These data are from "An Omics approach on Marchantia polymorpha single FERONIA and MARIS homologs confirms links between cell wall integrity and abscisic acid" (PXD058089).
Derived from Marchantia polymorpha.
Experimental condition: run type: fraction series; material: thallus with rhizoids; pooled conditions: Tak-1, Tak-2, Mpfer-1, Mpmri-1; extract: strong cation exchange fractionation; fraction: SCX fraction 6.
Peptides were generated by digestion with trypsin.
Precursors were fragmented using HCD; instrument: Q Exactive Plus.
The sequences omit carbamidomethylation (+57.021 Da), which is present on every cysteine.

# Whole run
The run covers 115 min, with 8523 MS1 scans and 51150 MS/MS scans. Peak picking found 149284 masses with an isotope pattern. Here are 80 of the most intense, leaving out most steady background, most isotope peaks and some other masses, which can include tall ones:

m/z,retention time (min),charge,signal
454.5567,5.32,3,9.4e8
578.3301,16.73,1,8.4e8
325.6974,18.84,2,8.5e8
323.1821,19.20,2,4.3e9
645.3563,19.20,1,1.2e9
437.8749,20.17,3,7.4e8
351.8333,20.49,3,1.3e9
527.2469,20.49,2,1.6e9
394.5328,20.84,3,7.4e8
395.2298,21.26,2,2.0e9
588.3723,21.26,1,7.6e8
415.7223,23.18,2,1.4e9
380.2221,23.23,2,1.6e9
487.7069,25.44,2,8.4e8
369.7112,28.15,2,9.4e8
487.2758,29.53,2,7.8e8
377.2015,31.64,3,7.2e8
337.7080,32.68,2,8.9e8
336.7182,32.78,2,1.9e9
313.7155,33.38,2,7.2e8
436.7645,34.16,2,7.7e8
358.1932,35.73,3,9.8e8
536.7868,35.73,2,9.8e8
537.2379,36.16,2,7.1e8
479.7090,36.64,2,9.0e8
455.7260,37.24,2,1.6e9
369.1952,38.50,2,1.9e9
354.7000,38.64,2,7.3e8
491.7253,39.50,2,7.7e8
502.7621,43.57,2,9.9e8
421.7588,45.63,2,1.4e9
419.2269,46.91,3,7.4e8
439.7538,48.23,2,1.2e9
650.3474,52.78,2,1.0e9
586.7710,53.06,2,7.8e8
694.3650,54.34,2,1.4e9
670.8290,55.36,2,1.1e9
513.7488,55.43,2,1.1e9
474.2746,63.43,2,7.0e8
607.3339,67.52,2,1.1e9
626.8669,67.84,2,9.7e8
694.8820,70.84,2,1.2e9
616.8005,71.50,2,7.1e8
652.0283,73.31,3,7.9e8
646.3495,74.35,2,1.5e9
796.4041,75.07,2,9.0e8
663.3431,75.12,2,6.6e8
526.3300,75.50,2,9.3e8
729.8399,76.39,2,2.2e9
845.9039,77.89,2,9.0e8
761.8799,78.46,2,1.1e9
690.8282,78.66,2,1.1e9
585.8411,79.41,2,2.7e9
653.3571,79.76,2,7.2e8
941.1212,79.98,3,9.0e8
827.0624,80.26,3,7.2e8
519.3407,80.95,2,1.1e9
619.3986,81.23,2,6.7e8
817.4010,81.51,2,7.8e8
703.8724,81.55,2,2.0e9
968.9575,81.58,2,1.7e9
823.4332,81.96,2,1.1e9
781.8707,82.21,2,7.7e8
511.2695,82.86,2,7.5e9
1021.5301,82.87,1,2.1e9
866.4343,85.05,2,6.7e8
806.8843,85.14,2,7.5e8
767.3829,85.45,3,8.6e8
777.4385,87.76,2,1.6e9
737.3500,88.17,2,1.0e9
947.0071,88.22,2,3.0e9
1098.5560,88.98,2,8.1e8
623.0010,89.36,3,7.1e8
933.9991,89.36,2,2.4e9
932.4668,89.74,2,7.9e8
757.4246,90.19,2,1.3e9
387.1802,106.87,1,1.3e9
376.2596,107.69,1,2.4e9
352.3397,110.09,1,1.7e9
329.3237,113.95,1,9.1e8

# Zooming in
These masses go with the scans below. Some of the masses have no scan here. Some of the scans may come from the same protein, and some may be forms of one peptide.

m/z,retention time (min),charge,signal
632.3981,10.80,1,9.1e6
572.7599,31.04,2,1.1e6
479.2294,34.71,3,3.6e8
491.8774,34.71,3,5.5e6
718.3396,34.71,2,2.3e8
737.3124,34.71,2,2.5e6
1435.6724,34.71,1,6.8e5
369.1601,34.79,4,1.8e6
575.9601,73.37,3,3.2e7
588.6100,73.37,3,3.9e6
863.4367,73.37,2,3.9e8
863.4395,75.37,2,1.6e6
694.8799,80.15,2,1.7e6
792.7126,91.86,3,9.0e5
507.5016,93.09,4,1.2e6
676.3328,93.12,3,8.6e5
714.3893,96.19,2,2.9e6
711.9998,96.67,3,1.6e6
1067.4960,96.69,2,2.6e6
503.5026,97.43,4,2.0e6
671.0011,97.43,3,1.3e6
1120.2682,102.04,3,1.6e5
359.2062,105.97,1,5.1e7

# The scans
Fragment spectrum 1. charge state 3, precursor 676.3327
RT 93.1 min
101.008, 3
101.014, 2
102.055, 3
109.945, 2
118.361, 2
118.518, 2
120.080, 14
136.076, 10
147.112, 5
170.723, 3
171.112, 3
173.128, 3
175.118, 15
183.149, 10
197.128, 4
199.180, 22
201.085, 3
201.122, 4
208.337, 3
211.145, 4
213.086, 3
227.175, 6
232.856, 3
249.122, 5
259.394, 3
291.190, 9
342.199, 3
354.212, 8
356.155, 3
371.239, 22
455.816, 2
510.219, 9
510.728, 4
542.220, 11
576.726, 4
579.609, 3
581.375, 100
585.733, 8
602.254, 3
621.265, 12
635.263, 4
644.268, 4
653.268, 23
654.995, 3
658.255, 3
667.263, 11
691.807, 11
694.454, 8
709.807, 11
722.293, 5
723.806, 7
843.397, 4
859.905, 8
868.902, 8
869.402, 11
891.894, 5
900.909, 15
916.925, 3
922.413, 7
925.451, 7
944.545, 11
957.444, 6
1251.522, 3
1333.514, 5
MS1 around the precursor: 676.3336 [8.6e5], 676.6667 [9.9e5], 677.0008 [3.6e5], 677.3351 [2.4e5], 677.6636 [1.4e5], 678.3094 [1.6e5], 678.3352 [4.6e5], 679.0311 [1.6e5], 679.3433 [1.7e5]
Fragment annotation: y1 = 175.118; y3 = 371.239; y5 = 581.375; y5^2 = 291.190; y6 = 694.454; y8 = 944.545; y14^2 = 843.397; y15^2 = 900.909; y16^2 = 957.444; b2 = 227.175; b3 = 342.199; b11 = 1333.514; y3-NH3 = 354.212; y15-CH4SO^2 = 868.902; y15-H2O^2 = 891.894; y16-CH4SO^2 = 925.451; a2 = 199.180; prec-CH4SO^3 = 654.995; IP-CO internal = 183.149; PV internal = 197.128; IP internal = 211.145; Y immonium = 136.076; y15-CH4SO^2+i = 869.402
What it could be:
* ILDLM[Oxidation]DNVDSYIPIPVR, carrying a calcium ion in place of two protons (+37.947 Da) at an undetermined site (0.90)

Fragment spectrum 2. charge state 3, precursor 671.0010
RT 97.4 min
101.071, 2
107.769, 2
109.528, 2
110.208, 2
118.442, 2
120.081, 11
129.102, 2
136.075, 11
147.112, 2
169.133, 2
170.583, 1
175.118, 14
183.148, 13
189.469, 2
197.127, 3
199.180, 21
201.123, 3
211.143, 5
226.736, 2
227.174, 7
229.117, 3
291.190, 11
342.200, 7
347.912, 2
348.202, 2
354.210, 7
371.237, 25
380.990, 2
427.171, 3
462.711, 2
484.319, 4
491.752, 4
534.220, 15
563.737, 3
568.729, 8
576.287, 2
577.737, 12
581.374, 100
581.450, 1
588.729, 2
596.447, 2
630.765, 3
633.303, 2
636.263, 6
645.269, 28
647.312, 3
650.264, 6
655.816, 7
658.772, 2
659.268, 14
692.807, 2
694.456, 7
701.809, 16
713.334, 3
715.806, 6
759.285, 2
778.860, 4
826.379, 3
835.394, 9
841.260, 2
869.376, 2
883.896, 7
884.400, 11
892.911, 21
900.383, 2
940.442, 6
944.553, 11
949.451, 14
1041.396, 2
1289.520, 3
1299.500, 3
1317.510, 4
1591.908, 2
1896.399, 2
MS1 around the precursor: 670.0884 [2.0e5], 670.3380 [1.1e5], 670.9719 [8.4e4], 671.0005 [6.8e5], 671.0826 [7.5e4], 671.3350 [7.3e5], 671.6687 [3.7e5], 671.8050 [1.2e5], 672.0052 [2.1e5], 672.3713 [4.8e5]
Compared with scan 1, the neutral mass is about 16.00 Da lighter. Recurring here: scan 1's b2, b3, y1, y3, y5, y5^2, y6 and y8. Shifted by that mass, divided by the ion's charge: scan 1's b11 to 1317.510, y14^2 to 835.394, y15^2 to 892.911, y16^2 to 949.451.
Fragment annotation: y1 = 175.118; y3 = 371.237; y4 = 484.319; y5 = 581.374; y5^2 = 291.190; y6 = 694.456; y8 = 944.553; y11^2 = 655.816; y12^2 = 713.334; y13^2 = 778.860; y14^2 = 835.394; y15^2 = 892.911; y16^2 = 949.451; y16^3 = 633.303; b2 = 227.174; b3 = 342.200; b11 = 1317.510; y3-NH3 = 354.210; y11-NH3^2 = 647.312; y14-H2O^2 = 826.379; y15-H2O^2 = 883.896; y15-NH3^2 = 884.400; y16-H2O^2 = 940.442; b11-H2O = 1299.500; a2 = 199.180; PV-CO internal = 169.133; IP-CO internal = 183.148; PV internal = 197.127; LD-CO internal = 201.123; IP internal = 211.143; LD internal = 229.117; Y immonium = 136.075
What it could be:
* ILDLMDNVDSYIPIPVR with a calcium ion in place of two protons (+37.947 Da) (unlocalised) (0.90)

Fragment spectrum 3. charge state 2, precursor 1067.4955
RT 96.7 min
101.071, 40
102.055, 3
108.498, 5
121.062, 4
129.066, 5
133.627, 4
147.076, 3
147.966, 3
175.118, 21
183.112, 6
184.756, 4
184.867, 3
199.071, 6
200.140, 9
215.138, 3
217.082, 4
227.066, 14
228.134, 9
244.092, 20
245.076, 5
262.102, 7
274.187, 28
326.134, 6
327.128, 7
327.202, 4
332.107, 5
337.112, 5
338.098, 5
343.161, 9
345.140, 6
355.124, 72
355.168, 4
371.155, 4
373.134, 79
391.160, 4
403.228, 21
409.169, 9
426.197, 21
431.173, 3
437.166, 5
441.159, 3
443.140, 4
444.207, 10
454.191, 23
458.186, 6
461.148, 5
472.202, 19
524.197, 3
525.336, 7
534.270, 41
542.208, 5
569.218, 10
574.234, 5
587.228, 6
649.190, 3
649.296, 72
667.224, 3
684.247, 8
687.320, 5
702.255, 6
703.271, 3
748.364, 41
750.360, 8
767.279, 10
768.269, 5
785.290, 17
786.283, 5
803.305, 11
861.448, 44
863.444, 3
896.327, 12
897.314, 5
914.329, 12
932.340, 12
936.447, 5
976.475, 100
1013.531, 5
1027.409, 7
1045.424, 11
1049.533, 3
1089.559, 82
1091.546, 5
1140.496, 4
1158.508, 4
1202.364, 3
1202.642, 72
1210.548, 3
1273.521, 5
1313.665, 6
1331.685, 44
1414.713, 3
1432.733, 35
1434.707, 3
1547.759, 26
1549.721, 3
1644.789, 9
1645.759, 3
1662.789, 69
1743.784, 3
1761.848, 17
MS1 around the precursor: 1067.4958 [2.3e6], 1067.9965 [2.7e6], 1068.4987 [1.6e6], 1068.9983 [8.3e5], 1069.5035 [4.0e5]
Fragment annotation: y1 = 175.118; y2 = 274.187; y3 = 403.228; y4 = 534.270; y5 = 649.296; y6 = 748.364; y7 = 861.448; y8 = 976.475; y9 = 1089.559; y10 = 1202.642; y11 = 1331.685; y12 = 1432.733; y13 = 1547.759; y14 = 1662.789; y15 = 1761.848; b2 = 245.076; b3 = 373.134; b4 = 472.202; b5 = 587.228; b6 = 702.255; b7 = 803.305; b8 = 932.340; b9 = 1045.424; b10 = 1158.508; y11-H2O = 1313.665; y12-H2O = 1414.713; y14-NH3 = 1645.759; y16-H2O^2 = 936.447; b2-H2O = 227.066; b3-H2O = 355.124; b4-H2O = 454.191; b5-H2O = 569.218; b6-H2O = 684.247; b7-H2O = 785.290; b7-NH3 = 786.283; b8-H2O = 914.329; b10-H2O = 1140.496; a1 = 102.055; a2 = 217.082; a3 = 345.140; a4 = 444.207; QV-CO internal = 200.140; QV internal = 228.134; DQ internal = 244.092; DDT internal = 332.107; DQV internal = 343.161; VDDT internal = 431.173; DQVD internal = 458.186; DDTE internal = 461.148; Q immonium = 101.071
What it could be:
* EDQVDDTELLDLVDMEVR (0.99)

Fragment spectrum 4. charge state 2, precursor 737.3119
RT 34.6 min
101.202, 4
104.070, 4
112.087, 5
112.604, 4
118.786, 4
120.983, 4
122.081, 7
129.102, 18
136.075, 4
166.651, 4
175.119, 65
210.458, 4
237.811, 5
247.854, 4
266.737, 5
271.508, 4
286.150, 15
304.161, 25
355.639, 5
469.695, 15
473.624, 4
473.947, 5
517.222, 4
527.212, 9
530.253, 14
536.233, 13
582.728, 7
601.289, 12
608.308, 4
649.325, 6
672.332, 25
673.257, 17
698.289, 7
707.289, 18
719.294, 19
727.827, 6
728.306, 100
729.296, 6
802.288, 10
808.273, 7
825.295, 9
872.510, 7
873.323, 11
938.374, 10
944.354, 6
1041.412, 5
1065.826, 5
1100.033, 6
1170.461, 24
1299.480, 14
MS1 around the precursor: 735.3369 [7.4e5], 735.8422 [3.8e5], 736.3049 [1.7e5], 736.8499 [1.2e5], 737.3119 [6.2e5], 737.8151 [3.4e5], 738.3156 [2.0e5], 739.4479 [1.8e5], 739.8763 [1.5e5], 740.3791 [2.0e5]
Fragment annotation: y1 = 175.119; y2 = 304.161; y4 = 530.253; y5 = 601.289; y6 = 672.332; y7 = 825.295; y8 = 938.374; y8^2 = 469.695; y9^2 = 527.212; y11^2 = 673.257; b4 = 536.233; b5 = 649.325; b6 = 802.288; b7 = 873.323; b8 = 944.354; b9 = 1041.412; b10 = 1170.461; b11 = 1299.480; y2-H2O = 286.150; y7-NH3 = 808.273; y10-H2O^2 = 582.728; prec-H2O^2 = 728.306; R-NH3 immonium = 112.087; Y immonium = 136.075
What it could be:
* KYEDIDAAPEER + a calcium ion in place of two protons (+37.947 Da) (site open) (0.90)

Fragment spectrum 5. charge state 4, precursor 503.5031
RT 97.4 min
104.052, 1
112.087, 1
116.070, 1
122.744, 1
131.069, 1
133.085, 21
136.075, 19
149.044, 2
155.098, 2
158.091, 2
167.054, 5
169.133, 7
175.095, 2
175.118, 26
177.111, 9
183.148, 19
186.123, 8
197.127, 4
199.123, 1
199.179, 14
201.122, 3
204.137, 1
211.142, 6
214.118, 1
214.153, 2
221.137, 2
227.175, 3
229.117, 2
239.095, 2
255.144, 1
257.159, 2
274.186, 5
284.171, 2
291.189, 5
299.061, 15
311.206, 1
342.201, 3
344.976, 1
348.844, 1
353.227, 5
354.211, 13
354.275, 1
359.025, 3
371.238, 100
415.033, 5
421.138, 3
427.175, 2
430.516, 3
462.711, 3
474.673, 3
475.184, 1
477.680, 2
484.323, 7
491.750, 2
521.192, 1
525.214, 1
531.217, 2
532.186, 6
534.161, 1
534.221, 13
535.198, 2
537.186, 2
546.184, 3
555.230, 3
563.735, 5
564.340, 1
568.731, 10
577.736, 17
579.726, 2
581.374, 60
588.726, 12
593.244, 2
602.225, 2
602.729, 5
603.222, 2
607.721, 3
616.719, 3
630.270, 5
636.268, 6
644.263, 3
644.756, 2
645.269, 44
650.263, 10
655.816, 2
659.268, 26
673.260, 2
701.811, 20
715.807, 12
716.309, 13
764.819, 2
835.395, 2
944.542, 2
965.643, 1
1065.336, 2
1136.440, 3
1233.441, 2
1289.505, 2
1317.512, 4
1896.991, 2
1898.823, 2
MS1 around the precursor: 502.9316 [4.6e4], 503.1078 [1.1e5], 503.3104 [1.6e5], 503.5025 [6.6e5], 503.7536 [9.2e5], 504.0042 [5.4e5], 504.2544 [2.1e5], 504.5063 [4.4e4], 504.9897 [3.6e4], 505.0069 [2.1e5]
Same neutral mass as scan 2, in a different charge state and at about the same time. Shared peaks include scan 2's y1, y3, y4, y5, y5^2, y8, y11^2 and y14^2.
Fragment annotation: y1 = 175.118; y2 = 274.186; y3 = 371.238; y3^2 = 186.123; y4 = 484.323; y5 = 581.374; y5^2 = 291.189; y8 = 944.542; y11^2 = 655.816; y14^2 = 835.395; b2 = 227.175; b3 = 342.201; b11 = 1317.512; y1-NH3 = 158.091; y2-NH3 = 257.159; y3-H2O = 353.227; y3-NH3 = 354.211; y5-NH3 = 564.340; b10-H2O = 1136.440; a2 = 199.179; PV-CO internal = 169.133; IP-CO internal = 183.148; PV internal = 197.127; LD-CO internal = 201.122; IP internal = 211.142; NV internal = 214.118; LD internal = 229.117; DLMD internal = 475.184; M immonium = 104.052; R-NH3 immonium = 112.087; Y immonium = 136.075
What it could be:
* ILDLMDNVDSYIPIPVR with a calcium ion in place of two protons (+37.947 Da); the site is not settled (0.90)

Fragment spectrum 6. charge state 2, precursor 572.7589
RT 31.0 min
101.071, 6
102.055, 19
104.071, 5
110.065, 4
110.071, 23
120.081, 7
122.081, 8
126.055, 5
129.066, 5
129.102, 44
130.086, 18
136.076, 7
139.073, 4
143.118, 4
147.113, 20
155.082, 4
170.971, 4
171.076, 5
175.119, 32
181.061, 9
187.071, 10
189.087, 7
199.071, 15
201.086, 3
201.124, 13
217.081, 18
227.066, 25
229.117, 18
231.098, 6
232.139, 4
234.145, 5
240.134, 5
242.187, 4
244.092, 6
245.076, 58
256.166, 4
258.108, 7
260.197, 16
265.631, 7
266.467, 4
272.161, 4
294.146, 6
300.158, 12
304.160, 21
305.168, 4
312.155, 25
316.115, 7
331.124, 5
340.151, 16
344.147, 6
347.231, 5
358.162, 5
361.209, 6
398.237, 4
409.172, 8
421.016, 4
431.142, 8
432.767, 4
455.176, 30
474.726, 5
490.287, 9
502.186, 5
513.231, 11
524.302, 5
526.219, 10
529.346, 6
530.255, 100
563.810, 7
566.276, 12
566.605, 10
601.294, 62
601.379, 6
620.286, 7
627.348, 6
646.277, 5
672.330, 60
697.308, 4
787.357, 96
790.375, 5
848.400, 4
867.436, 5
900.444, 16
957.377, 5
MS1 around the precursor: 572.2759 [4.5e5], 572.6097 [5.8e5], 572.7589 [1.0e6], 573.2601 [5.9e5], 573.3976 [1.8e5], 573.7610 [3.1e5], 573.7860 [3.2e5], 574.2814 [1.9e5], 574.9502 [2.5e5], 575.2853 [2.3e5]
Compared with scan 4, this peptide measures about 329.11 Da lighter. The peaks in common include that scan's y1, y2, y4, y5 and y6.
Fragment annotation: y1 = 175.119; y2 = 304.160; y4 = 530.255; y5 = 601.294; y6 = 672.330; y7 = 787.357; y8 = 900.444; b2 = 245.076; b3 = 358.162; y4-NH3 = 513.231; b2-H2O = 227.066; b3-H2O = 340.151; b4-H2O = 455.176; b5-H2O = 526.219; a1 = 102.055; a2 = 217.081; DA internal = 187.071; DI-CO internal = 201.124; DI internal = 229.117; AAP internal = 240.134; DAA internal = 258.108; IDA internal = 300.158; DID internal = 344.147
What it could be:
* EDIDAAPEER (0.99)

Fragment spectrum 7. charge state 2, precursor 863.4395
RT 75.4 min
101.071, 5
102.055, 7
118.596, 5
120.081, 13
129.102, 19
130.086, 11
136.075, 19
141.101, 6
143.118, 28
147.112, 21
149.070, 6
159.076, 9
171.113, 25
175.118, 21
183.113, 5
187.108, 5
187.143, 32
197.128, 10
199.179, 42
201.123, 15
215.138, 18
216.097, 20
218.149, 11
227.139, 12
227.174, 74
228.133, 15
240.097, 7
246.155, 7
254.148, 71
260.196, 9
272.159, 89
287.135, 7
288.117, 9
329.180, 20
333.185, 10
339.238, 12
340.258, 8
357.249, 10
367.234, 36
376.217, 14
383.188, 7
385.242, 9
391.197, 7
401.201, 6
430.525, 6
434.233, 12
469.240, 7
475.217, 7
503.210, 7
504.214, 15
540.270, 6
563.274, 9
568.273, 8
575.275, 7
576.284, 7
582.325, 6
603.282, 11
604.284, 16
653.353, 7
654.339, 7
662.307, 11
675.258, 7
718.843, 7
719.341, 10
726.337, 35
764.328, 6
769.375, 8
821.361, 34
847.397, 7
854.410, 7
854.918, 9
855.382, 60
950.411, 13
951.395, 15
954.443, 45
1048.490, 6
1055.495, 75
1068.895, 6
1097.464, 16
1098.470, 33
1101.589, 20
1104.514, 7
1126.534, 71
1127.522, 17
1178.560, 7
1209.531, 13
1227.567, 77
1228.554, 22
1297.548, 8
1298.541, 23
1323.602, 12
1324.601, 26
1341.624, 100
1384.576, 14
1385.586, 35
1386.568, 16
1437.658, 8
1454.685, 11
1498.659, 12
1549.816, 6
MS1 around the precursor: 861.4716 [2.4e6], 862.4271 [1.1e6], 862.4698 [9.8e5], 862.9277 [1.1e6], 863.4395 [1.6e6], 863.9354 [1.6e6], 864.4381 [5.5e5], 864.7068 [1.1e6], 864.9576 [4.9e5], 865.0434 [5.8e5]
Fragment annotation: y1 = 175.118; y2 = 246.155; y3 = 333.185; y4 = 434.233; y5 = 563.274; y6 = 726.337; y7 = 855.382; y8 = 954.443; y9 = 1055.495; y10 = 1126.534; y11 = 1227.567; y12 = 1341.624; y13 = 1454.685; b2 = 171.113; b3 = 272.159; b4 = 385.242; y12-H2O = 1323.602; y12-NH3 = 1324.601; y12-H2O^2 = 662.307; y13-NH3 = 1437.658; y13-H2O^2 = 718.843; y13-NH3^2 = 719.341; y14-H2O^2 = 769.375; b3-H2O = 254.148; b4-H2O = 367.234; b6-H2O = 582.325; b7-H2O = 653.353; b7-NH3 = 654.339; a2 = 143.118; a4 = 357.249; prec-NH3^2 = 854.918; SA internal = 159.076; TV-H2O internal = 183.113; IT-CO internal = 187.143; IT-H2O internal = 197.128; TV internal = 201.123; IT internal = 215.138; NT internal = 216.097; IN internal = 228.133; NTA internal = 287.135; TIN internal = 329.180; ATVE internal = 401.201; E immonium = 102.055; Y immonium = 136.075
What it could be:
* GITINTATVEYETSAR (0.99)
Likely also present: LLISAEFEGGSDESAAK, charge 2, m/z 862.43; its peaks: y1 = 147.112; y2 = 218.149; b2 = 227.174; b3 = 340.258; y4 = 376.217; y9 = 821.361; y11 = 1097.464; y13 = 1297.548; y14 = 1384.576

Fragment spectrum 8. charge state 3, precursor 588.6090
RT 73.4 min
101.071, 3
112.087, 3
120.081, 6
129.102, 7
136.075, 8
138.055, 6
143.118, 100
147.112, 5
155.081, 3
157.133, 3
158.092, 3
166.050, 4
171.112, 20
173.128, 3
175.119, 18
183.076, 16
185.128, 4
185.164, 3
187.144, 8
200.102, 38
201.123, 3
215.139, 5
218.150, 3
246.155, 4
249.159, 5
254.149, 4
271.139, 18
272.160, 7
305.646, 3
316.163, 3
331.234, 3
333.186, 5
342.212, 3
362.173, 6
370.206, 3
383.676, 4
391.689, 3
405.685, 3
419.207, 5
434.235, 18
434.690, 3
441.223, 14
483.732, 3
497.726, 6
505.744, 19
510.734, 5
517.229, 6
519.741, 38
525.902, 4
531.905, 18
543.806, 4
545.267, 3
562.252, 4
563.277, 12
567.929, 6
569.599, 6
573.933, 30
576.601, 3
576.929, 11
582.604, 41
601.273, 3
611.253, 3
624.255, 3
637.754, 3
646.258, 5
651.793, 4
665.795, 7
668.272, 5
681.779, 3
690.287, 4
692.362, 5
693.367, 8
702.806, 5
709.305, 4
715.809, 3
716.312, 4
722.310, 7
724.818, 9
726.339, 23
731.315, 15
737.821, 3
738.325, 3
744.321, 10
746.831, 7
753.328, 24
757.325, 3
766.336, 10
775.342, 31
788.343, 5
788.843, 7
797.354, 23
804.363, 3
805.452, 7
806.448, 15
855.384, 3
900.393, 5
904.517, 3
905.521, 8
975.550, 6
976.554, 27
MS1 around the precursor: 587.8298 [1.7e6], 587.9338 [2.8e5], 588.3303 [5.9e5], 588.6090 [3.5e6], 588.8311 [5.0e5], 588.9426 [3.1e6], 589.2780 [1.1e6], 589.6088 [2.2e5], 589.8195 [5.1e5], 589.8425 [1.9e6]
Fragment annotation: no assignments
What it could be: none found

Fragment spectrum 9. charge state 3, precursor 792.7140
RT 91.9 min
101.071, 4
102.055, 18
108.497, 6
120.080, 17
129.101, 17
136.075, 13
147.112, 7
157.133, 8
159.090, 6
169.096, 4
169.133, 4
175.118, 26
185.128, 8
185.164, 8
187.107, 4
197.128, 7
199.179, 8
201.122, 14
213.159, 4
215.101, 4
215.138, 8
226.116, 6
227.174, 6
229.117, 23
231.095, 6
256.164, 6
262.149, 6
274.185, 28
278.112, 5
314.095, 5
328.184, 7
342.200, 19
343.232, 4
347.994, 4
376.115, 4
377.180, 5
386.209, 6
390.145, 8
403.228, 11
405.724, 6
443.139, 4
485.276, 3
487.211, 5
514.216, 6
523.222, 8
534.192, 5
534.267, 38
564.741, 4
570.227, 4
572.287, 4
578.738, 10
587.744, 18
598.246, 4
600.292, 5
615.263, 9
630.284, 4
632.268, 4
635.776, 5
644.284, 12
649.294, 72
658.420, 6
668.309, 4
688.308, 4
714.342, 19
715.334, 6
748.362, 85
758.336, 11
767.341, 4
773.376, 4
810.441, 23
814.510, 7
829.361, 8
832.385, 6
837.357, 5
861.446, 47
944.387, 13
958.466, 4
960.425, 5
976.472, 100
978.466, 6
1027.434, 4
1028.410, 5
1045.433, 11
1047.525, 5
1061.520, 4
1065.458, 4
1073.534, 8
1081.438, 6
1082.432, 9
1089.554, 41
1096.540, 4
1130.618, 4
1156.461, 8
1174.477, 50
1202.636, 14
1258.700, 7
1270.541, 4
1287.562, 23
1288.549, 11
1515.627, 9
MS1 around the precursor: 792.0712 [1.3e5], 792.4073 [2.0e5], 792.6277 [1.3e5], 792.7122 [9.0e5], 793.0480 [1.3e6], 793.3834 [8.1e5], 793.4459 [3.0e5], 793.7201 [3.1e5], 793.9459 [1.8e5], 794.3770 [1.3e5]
Relative to scan 3, the neutral mass is about 242.14 Da heavier. Shared peaks include scan 3's y3, y4, y5, y6, y7, y8, y9 and y10. Shifted by that mass: scan 3's b2 to 487.211 (b4 here), b3 to 615.263 (b5 here), b4 to 714.342 (b6 here), b5 to 829.361 (b7 here), b6 to 944.387 (b8 here).
Fragment annotation: y1 = 175.118; y2 = 274.185; y3 = 403.228; y4 = 534.267; y5 = 649.294; y6 = 748.362; y7 = 861.446; y8 = 976.472; y9 = 1089.554; y10 = 1202.636; b4 = 487.211; b5 = 615.263; b6 = 714.342; b7 = 829.361; b8 = 944.387; b9 = 1045.433; b9^2 = 523.222; b10 = 1174.477; b10^2 = 587.744; b11 = 1287.562; b11^2 = 644.284; b13^2 = 758.336; y5-NH3 = 632.268; y8-H2O = 958.466; b2-NH3 = 226.116; b5-NH3 = 598.246; b9-H2O = 1027.434; b9-NH3 = 1028.410; b9-H2O^2 = 514.216; b10-H2O = 1156.461; b10-H2O^2 = 578.738; b11-NH3 = 1270.541; b11-NH3^2 = 635.776; LV-CO internal = 185.164; VD-CO internal = 187.107; LL-CO internal = 199.179; LD-CO internal = 201.122; LV internal = 213.159; VD internal = 215.101; LL internal = 227.174; LD internal = 229.117; TE internal = 231.095; DLV internal = 328.184; LLD internal = 342.200; DME internal = 376.115; Q immonium = 101.071; E immonium = 102.055
What it could be:
* NKEDQVDDTELLDLVDMEVR (0.98)

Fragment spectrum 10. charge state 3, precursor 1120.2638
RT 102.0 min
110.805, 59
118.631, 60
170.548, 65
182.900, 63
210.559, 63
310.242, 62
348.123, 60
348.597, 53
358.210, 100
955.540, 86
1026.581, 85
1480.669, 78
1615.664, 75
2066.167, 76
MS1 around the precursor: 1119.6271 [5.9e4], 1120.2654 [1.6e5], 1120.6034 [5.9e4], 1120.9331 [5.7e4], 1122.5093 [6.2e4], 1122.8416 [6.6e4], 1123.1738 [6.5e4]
Fragment annotation: no assignments
What it could be: not identified

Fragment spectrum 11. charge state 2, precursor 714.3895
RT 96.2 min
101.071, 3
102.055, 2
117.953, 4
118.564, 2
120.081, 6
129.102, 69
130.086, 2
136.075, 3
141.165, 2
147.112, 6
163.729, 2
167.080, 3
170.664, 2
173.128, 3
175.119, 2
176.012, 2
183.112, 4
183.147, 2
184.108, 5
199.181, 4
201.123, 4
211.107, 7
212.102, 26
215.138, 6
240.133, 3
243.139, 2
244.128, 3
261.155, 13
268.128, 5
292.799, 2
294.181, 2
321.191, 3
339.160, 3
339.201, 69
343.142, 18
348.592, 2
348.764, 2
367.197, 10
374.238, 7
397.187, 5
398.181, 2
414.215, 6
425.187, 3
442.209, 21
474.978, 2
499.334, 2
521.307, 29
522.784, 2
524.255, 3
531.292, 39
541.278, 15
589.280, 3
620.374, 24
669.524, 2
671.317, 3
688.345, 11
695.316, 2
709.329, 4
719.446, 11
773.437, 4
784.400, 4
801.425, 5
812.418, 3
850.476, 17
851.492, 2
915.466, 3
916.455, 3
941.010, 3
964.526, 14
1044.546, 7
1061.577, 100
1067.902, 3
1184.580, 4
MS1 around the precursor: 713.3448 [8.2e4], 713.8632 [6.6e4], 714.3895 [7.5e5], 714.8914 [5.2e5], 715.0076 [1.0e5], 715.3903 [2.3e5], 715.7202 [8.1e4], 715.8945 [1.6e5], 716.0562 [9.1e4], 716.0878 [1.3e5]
Fragment annotation: y1 = 147.112; y2 = 261.155; y3 = 374.238; y4 = 521.307; y5 = 620.374; y6 = 719.446; y7 = 850.476; y8 = 964.526; y9 = 1061.577; y9^2 = 531.292; b2 = 211.107; b3 = 268.128; b4 = 367.197; b7 = 709.329; y1-H2O = 129.102; y1-NH3 = 130.086; y2-NH3 = 244.128; y9-NH3 = 1044.546; y9-NH3^2 = 522.784; a2 = 183.112; a3 = 240.133; a4 = 339.201; PN-CO internal = 184.108; PN internal = 212.102; PNM internal = 343.142; VPNM internal = 442.209; PNMVV internal = 541.278; PNMVVF internal = 688.345; Q immonium = 101.071; F immonium = 120.081
What it could be:
* [Gln->pyro-Glu]-QVGVPNMVVFLNK (0.99)

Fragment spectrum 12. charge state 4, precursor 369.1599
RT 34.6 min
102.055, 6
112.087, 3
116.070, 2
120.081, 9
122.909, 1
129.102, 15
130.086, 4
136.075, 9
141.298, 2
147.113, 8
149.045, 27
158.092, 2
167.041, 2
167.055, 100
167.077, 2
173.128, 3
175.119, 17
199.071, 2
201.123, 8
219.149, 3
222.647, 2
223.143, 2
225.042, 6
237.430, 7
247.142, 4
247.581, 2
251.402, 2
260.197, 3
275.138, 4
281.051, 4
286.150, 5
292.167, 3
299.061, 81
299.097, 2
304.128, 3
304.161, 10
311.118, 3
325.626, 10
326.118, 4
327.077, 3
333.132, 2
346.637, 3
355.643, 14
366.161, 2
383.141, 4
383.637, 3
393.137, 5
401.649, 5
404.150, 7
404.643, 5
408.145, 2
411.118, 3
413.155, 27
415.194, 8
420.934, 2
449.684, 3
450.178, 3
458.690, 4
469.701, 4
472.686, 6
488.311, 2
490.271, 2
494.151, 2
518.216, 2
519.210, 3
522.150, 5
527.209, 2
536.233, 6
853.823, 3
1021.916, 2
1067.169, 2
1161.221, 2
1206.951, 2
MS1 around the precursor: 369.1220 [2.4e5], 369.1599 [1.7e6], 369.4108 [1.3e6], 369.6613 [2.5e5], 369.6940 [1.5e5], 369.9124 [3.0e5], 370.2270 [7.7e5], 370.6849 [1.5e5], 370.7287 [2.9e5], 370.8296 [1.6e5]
Same neutral mass as scan 4, at another charge and at about the same time. Shared peaks include scan 4's b4, y1, y2, y8^2 and y9^2.
Fragment annotation: y1 = 175.119; y2 = 304.161; y7^2 = 413.155; y8^2 = 469.701; y9^2 = 527.209; b2 = 292.167; b4 = 536.233; b6^2 = 401.649; b8^2 = 472.686; y1-NH3 = 158.092; y2-H2O = 286.150; y3-H2O = 415.194; y7-H2O^2 = 404.150; y7-NH3^2 = 404.643; b2-NH3 = 275.138; b4-NH3 = 519.210; b6-NH3^2 = 393.137; E immonium = 102.055; R-NH3 immonium = 112.087; Y immonium = 136.075
What it could be:
* KYEDIDAAPEER with a calcium ion in place of two protons (+37.947 Da) (unlocalised) (0.90)

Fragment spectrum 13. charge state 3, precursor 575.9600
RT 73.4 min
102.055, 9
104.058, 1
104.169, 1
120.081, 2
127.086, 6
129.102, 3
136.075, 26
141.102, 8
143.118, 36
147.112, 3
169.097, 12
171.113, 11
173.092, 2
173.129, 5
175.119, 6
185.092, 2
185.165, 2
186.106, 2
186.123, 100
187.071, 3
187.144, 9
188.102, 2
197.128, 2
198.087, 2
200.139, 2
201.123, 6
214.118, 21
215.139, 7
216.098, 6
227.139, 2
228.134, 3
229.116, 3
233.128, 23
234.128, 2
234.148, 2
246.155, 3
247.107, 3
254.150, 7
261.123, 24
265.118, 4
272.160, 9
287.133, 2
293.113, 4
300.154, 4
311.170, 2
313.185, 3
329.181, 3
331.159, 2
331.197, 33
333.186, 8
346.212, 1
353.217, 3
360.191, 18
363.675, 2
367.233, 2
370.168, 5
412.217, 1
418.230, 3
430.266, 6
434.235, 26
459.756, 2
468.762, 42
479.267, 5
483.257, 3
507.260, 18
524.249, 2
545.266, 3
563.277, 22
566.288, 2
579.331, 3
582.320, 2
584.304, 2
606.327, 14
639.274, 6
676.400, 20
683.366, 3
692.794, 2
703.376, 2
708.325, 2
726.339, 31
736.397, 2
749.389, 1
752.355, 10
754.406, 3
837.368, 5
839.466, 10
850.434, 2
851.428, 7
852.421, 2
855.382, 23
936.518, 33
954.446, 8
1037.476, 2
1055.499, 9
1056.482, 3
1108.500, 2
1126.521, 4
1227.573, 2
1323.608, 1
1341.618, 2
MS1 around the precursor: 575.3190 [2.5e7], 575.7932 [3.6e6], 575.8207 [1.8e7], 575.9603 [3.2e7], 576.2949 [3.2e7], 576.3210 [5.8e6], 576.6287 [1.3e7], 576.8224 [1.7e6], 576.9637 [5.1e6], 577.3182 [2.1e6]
Same neutral mass as scan 7, in a different charge state, but 2 min earlier. Recurring here: that scan's y4, y5, y6, y7, y8, y9, y11 and y12.
Fragment annotation: y1 = 175.119; y2 = 246.155; y3 = 333.186; y4 = 434.235; y5 = 563.277; y6 = 726.339; y6^2 = 363.675; y7 = 855.382; y8 = 954.446; y9 = 1055.499; y11 = 1227.573; y12 = 1341.618; b2 = 171.113; b3 = 272.160; y5-H2O = 545.266; y6-H2O = 708.325; y7-H2O = 837.368; y12-H2O = 1323.608; b3-H2O = 254.150; b4-H2O = 367.233; b6-H2O = 582.320; b8-H2O = 754.406; a2 = 143.118; NTA internal = 287.133; TIN internal = 329.181; E immonium = 102.055; Y immonium = 136.075
What it could be:
* GITINTATVEYETSAR (0.99)
Likely also present: NVPYVFVPSK, charge 2, m/z 575.32; its peaks: y1 = 147.112; b2 = 214.118; b3 = 311.170; y3 = 331.197; y4 = 430.266; y6 = 676.400; y7 = 839.466; y8 = 936.518

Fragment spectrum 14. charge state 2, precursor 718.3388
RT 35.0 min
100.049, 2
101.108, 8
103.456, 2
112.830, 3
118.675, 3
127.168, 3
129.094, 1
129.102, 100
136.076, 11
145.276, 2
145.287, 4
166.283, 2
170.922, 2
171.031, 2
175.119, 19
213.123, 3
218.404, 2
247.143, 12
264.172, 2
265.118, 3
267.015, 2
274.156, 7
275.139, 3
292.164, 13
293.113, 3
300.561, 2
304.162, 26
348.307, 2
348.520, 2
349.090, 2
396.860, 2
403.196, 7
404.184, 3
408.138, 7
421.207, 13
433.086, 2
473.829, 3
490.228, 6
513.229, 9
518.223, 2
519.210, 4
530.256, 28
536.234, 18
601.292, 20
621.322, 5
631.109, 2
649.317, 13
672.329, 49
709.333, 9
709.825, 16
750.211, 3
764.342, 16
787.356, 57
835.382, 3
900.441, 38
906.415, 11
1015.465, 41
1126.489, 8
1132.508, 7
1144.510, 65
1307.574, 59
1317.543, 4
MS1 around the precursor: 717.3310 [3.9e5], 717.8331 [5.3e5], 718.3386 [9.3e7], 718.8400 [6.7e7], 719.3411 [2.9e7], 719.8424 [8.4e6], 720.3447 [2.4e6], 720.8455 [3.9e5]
Compared with scan 4, this peptide measures about 37.95 Da lighter. Recurring here: that scan's b4, b5, y1, y2, y4, y5 and y6. Shifted by that mass: scan 4's b6 to 764.342, b7 to 835.382, b8 to 906.415, b10 to 1132.508, y7 to 787.356.
Fragment annotation: y1 = 175.119; y2 = 304.162; y4 = 530.256; y5 = 601.292; y6 = 672.329; y7 = 787.356; y8 = 900.441; y9 = 1015.465; y10 = 1144.510; y11 = 1307.574; b2 = 292.164; b3 = 421.207; b4 = 536.234; b5 = 649.317; b6 = 764.342; b7 = 835.382; b8 = 906.415; b10 = 1132.508; y4-NH3 = 513.229; y10-H2O = 1126.489; b2-H2O = 274.156; b2-NH3 = 275.139; b3-H2O = 403.196; b3-NH3 = 404.184; b4-H2O = 518.223; b4-NH3 = 519.210; a1 = 101.108; a2 = 264.172; a5 = 621.322; prec-H2O^2 = 709.333; prec-NH3^2 = 709.825; YE-CO internal = 265.118; YE internal = 293.113; YED internal = 408.138; Y immonium = 136.076
What it could be:
* KYEDIDAAPEER (0.99)

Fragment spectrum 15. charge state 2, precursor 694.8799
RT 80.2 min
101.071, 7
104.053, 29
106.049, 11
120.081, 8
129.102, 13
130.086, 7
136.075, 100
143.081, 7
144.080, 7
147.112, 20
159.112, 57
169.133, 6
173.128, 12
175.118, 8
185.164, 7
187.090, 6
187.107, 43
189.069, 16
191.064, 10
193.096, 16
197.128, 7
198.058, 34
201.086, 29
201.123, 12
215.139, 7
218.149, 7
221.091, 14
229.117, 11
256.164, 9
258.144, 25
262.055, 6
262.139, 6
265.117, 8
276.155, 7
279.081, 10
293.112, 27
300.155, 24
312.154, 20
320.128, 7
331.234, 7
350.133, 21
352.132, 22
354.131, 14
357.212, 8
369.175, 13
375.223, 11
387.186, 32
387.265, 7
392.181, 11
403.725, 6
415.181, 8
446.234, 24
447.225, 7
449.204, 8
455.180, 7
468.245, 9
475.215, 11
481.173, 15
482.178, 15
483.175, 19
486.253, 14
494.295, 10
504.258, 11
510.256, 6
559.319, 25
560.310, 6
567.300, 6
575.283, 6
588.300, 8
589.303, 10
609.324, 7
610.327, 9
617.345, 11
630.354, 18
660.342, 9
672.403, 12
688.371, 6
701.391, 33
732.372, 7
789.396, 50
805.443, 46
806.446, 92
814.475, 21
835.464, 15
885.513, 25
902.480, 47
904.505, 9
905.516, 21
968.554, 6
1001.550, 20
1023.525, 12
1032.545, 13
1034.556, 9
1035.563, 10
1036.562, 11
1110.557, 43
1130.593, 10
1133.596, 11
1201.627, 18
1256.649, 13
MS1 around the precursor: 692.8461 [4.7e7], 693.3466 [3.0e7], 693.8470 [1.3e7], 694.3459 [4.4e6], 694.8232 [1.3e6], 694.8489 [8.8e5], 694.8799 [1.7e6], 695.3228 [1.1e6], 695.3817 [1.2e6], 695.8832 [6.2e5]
Fragment annotation: y1 = 147.112; y6 = 446.234; y7 = 559.319; y8 = 630.354; y9 = 701.391; y10 = 814.475; y11 = 885.513; y12 = 1032.545; y13 = 1133.596; y13^2 = 567.300; b2 = 143.081; b3 = 256.164; b4 = 357.212; b6 = 575.283; b7 = 688.371; y1-H2O = 129.102; y1-NH3 = 130.086; y2-NH3 = 187.107; y3-NH3 = 258.144; y12-CH4SO = 968.554; TM[Oxidation]A internal = 320.128; M immonium = 104.053
What it could be:
* AALTM[Oxidation]ALAAIGGGAGK (0.99)

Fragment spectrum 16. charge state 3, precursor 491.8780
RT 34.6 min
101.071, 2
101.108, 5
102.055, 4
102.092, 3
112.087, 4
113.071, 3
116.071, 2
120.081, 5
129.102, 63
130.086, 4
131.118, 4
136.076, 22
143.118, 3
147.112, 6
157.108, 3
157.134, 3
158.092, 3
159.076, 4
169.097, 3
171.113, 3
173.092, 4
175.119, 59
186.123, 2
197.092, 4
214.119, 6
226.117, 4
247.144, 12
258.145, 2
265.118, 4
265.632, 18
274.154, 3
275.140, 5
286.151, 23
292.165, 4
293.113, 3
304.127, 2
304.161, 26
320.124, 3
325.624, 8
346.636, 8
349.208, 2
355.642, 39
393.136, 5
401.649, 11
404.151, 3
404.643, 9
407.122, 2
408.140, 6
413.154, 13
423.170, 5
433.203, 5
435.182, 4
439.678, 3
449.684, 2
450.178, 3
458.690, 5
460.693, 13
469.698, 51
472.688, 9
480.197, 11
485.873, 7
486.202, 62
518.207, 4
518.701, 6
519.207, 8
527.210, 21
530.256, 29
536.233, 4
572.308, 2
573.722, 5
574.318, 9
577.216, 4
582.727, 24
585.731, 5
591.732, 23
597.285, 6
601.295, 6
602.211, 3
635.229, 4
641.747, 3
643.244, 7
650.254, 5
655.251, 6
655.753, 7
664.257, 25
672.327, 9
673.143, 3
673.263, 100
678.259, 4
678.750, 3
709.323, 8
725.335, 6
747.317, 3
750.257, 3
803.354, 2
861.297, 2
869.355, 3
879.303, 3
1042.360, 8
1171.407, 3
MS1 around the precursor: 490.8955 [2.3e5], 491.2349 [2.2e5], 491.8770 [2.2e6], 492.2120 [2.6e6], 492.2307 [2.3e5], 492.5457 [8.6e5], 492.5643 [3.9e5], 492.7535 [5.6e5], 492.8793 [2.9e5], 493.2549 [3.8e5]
The same neutral mass as scan 12, at another charge and at about the same time. Shared peaks include that scan's b4, b6^2, b8^2, y1, y2, y7^2, y8^2 and y9^2.
Fragment annotation: y1 = 175.119; y2 = 304.161; y3 = 433.203; y4 = 530.256; y4^2 = 265.632; y5 = 601.295; y6 = 672.327; y7^2 = 413.154; y8^2 = 469.698; y9^2 = 527.210; y10^2 = 591.732; y11^2 = 673.263; b2 = 292.165; b4 = 536.233; b6^2 = 401.649; b8^2 = 472.688; b10^2 = 585.731; b11^2 = 650.254; y1-H2O = 157.108; y1-NH3 = 158.092; y2-H2O = 286.151; y7-H2O^2 = 404.151; y7-NH3^2 = 404.643; y8-H2O^2 = 460.693; y9-H2O^2 = 518.207; y9-NH3^2 = 518.701; y10-H2O^2 = 582.727; y11-H2O^2 = 664.257; b2-H2O = 274.154; b2-NH3 = 275.140; b4-NH3 = 519.207; b6-NH3^2 = 393.136; b10-NH3^2 = 577.216; b11-NH3^2 = 641.747; a1 = 101.108; prec-H2O^3 = 485.873; prec-NH3^3 = 486.202; AP internal = 169.097; YE-CO internal = 265.118; YE internal = 293.113; YED internal = 408.140; E immonium = 102.055; R-NH3 immonium = 112.087; Y immonium = 136.076
What it could be:
* KYEDIDAAPEER with a calcium ion in place of two protons (+37.947 Da) (unlocalised) (0.90)

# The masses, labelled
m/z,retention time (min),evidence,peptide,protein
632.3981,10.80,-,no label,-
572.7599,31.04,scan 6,EDIDAAPEER,Elongation factor Tu (A0A176VVX8)
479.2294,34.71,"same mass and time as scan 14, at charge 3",KYEDIDAAPEER,Elongation factor Tu (A0A176VVX8)
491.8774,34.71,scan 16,KYEDIDAAPEER with a calcium ion in place of two protons (+37.947 Da) (unlocalised),Elongation factor Tu (A0A176VVX8)
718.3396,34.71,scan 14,KYEDIDAAPEER,Elongation factor Tu (A0A176VVX8)
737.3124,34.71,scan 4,KYEDIDAAPEER with a calcium ion in place of two protons (+37.947 Da) (unlocalised),Elongation factor Tu (A0A176VVX8)
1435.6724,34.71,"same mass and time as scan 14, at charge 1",KYEDIDAAPEER,Elongation factor Tu (A0A176VVX8)
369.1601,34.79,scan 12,KYEDIDAAPEER with a calcium ion in place of two protons (+37.947 Da); the site is not settled,Elongation factor Tu (A0A176VVX8)
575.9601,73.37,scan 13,GITINTATVEYETSAR,Elongation factor Tu (A0A176VVX8)
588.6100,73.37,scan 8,no label,-
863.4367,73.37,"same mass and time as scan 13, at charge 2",GITINTATVEYETSAR,Elongation factor Tu (A0A176VVX8)
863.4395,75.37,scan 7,GITINTATVEYETSAR,Elongation factor Tu (A0A176VVX8)
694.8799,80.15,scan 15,AALTM[Oxidation]ALAAIGGGAGK,Elongation factor Tu (A0A176VVX8)
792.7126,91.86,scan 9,NKEDQVDDTELLDLVDMEVR,Elongation factor Tu (A0A176VVX8)
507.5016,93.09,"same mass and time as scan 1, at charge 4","ILDLM[Oxidation]DNVDSYIPIPVR, carrying a calcium ion in place of two protons (+37.947 Da) at an undetermined site",Elongation factor Tu (A0A176VVX8)
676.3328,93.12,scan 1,ILDLM[Oxidation]DNVDSYIPIPVR with a calcium ion in place of two protons (+37.947 Da) (unlocalised),Elongation factor Tu (A0A176VVX8)
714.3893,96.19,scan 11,[Gln->pyro-Glu]-QVGVPNMVVFLNK,Elongation factor Tu (A0A176VVX8)
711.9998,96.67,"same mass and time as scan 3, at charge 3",EDQVDDTELLDLVDMEVR,Elongation factor Tu (A0A176VVX8)
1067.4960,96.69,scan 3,EDQVDDTELLDLVDMEVR,Elongation factor Tu (A0A176VVX8)
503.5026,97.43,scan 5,ILDLMDNVDSYIPIPVR with a calcium ion in place of two protons (+37.947 Da) (unlocalised),Elongation factor Tu (A0A176VVX8)
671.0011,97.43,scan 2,ILDLMDNVDSYIPIPVR with a calcium ion in place of two protons (+37.947 Da) (unlocalised),Elongation factor Tu (A0A176VVX8)
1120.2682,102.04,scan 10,no label,-
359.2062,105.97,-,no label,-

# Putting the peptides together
- Scans 1, 2, 3, 4, 5, 6, 7, 9, 11, 12, 13, 14, 15 and 16: 8 peptides of Elongation factor Tu (AXG93_1052s1180, A0A176VVX8). These scans cover residues 142-169, 172-187, 237-267 and 311-327 of its 521 residues.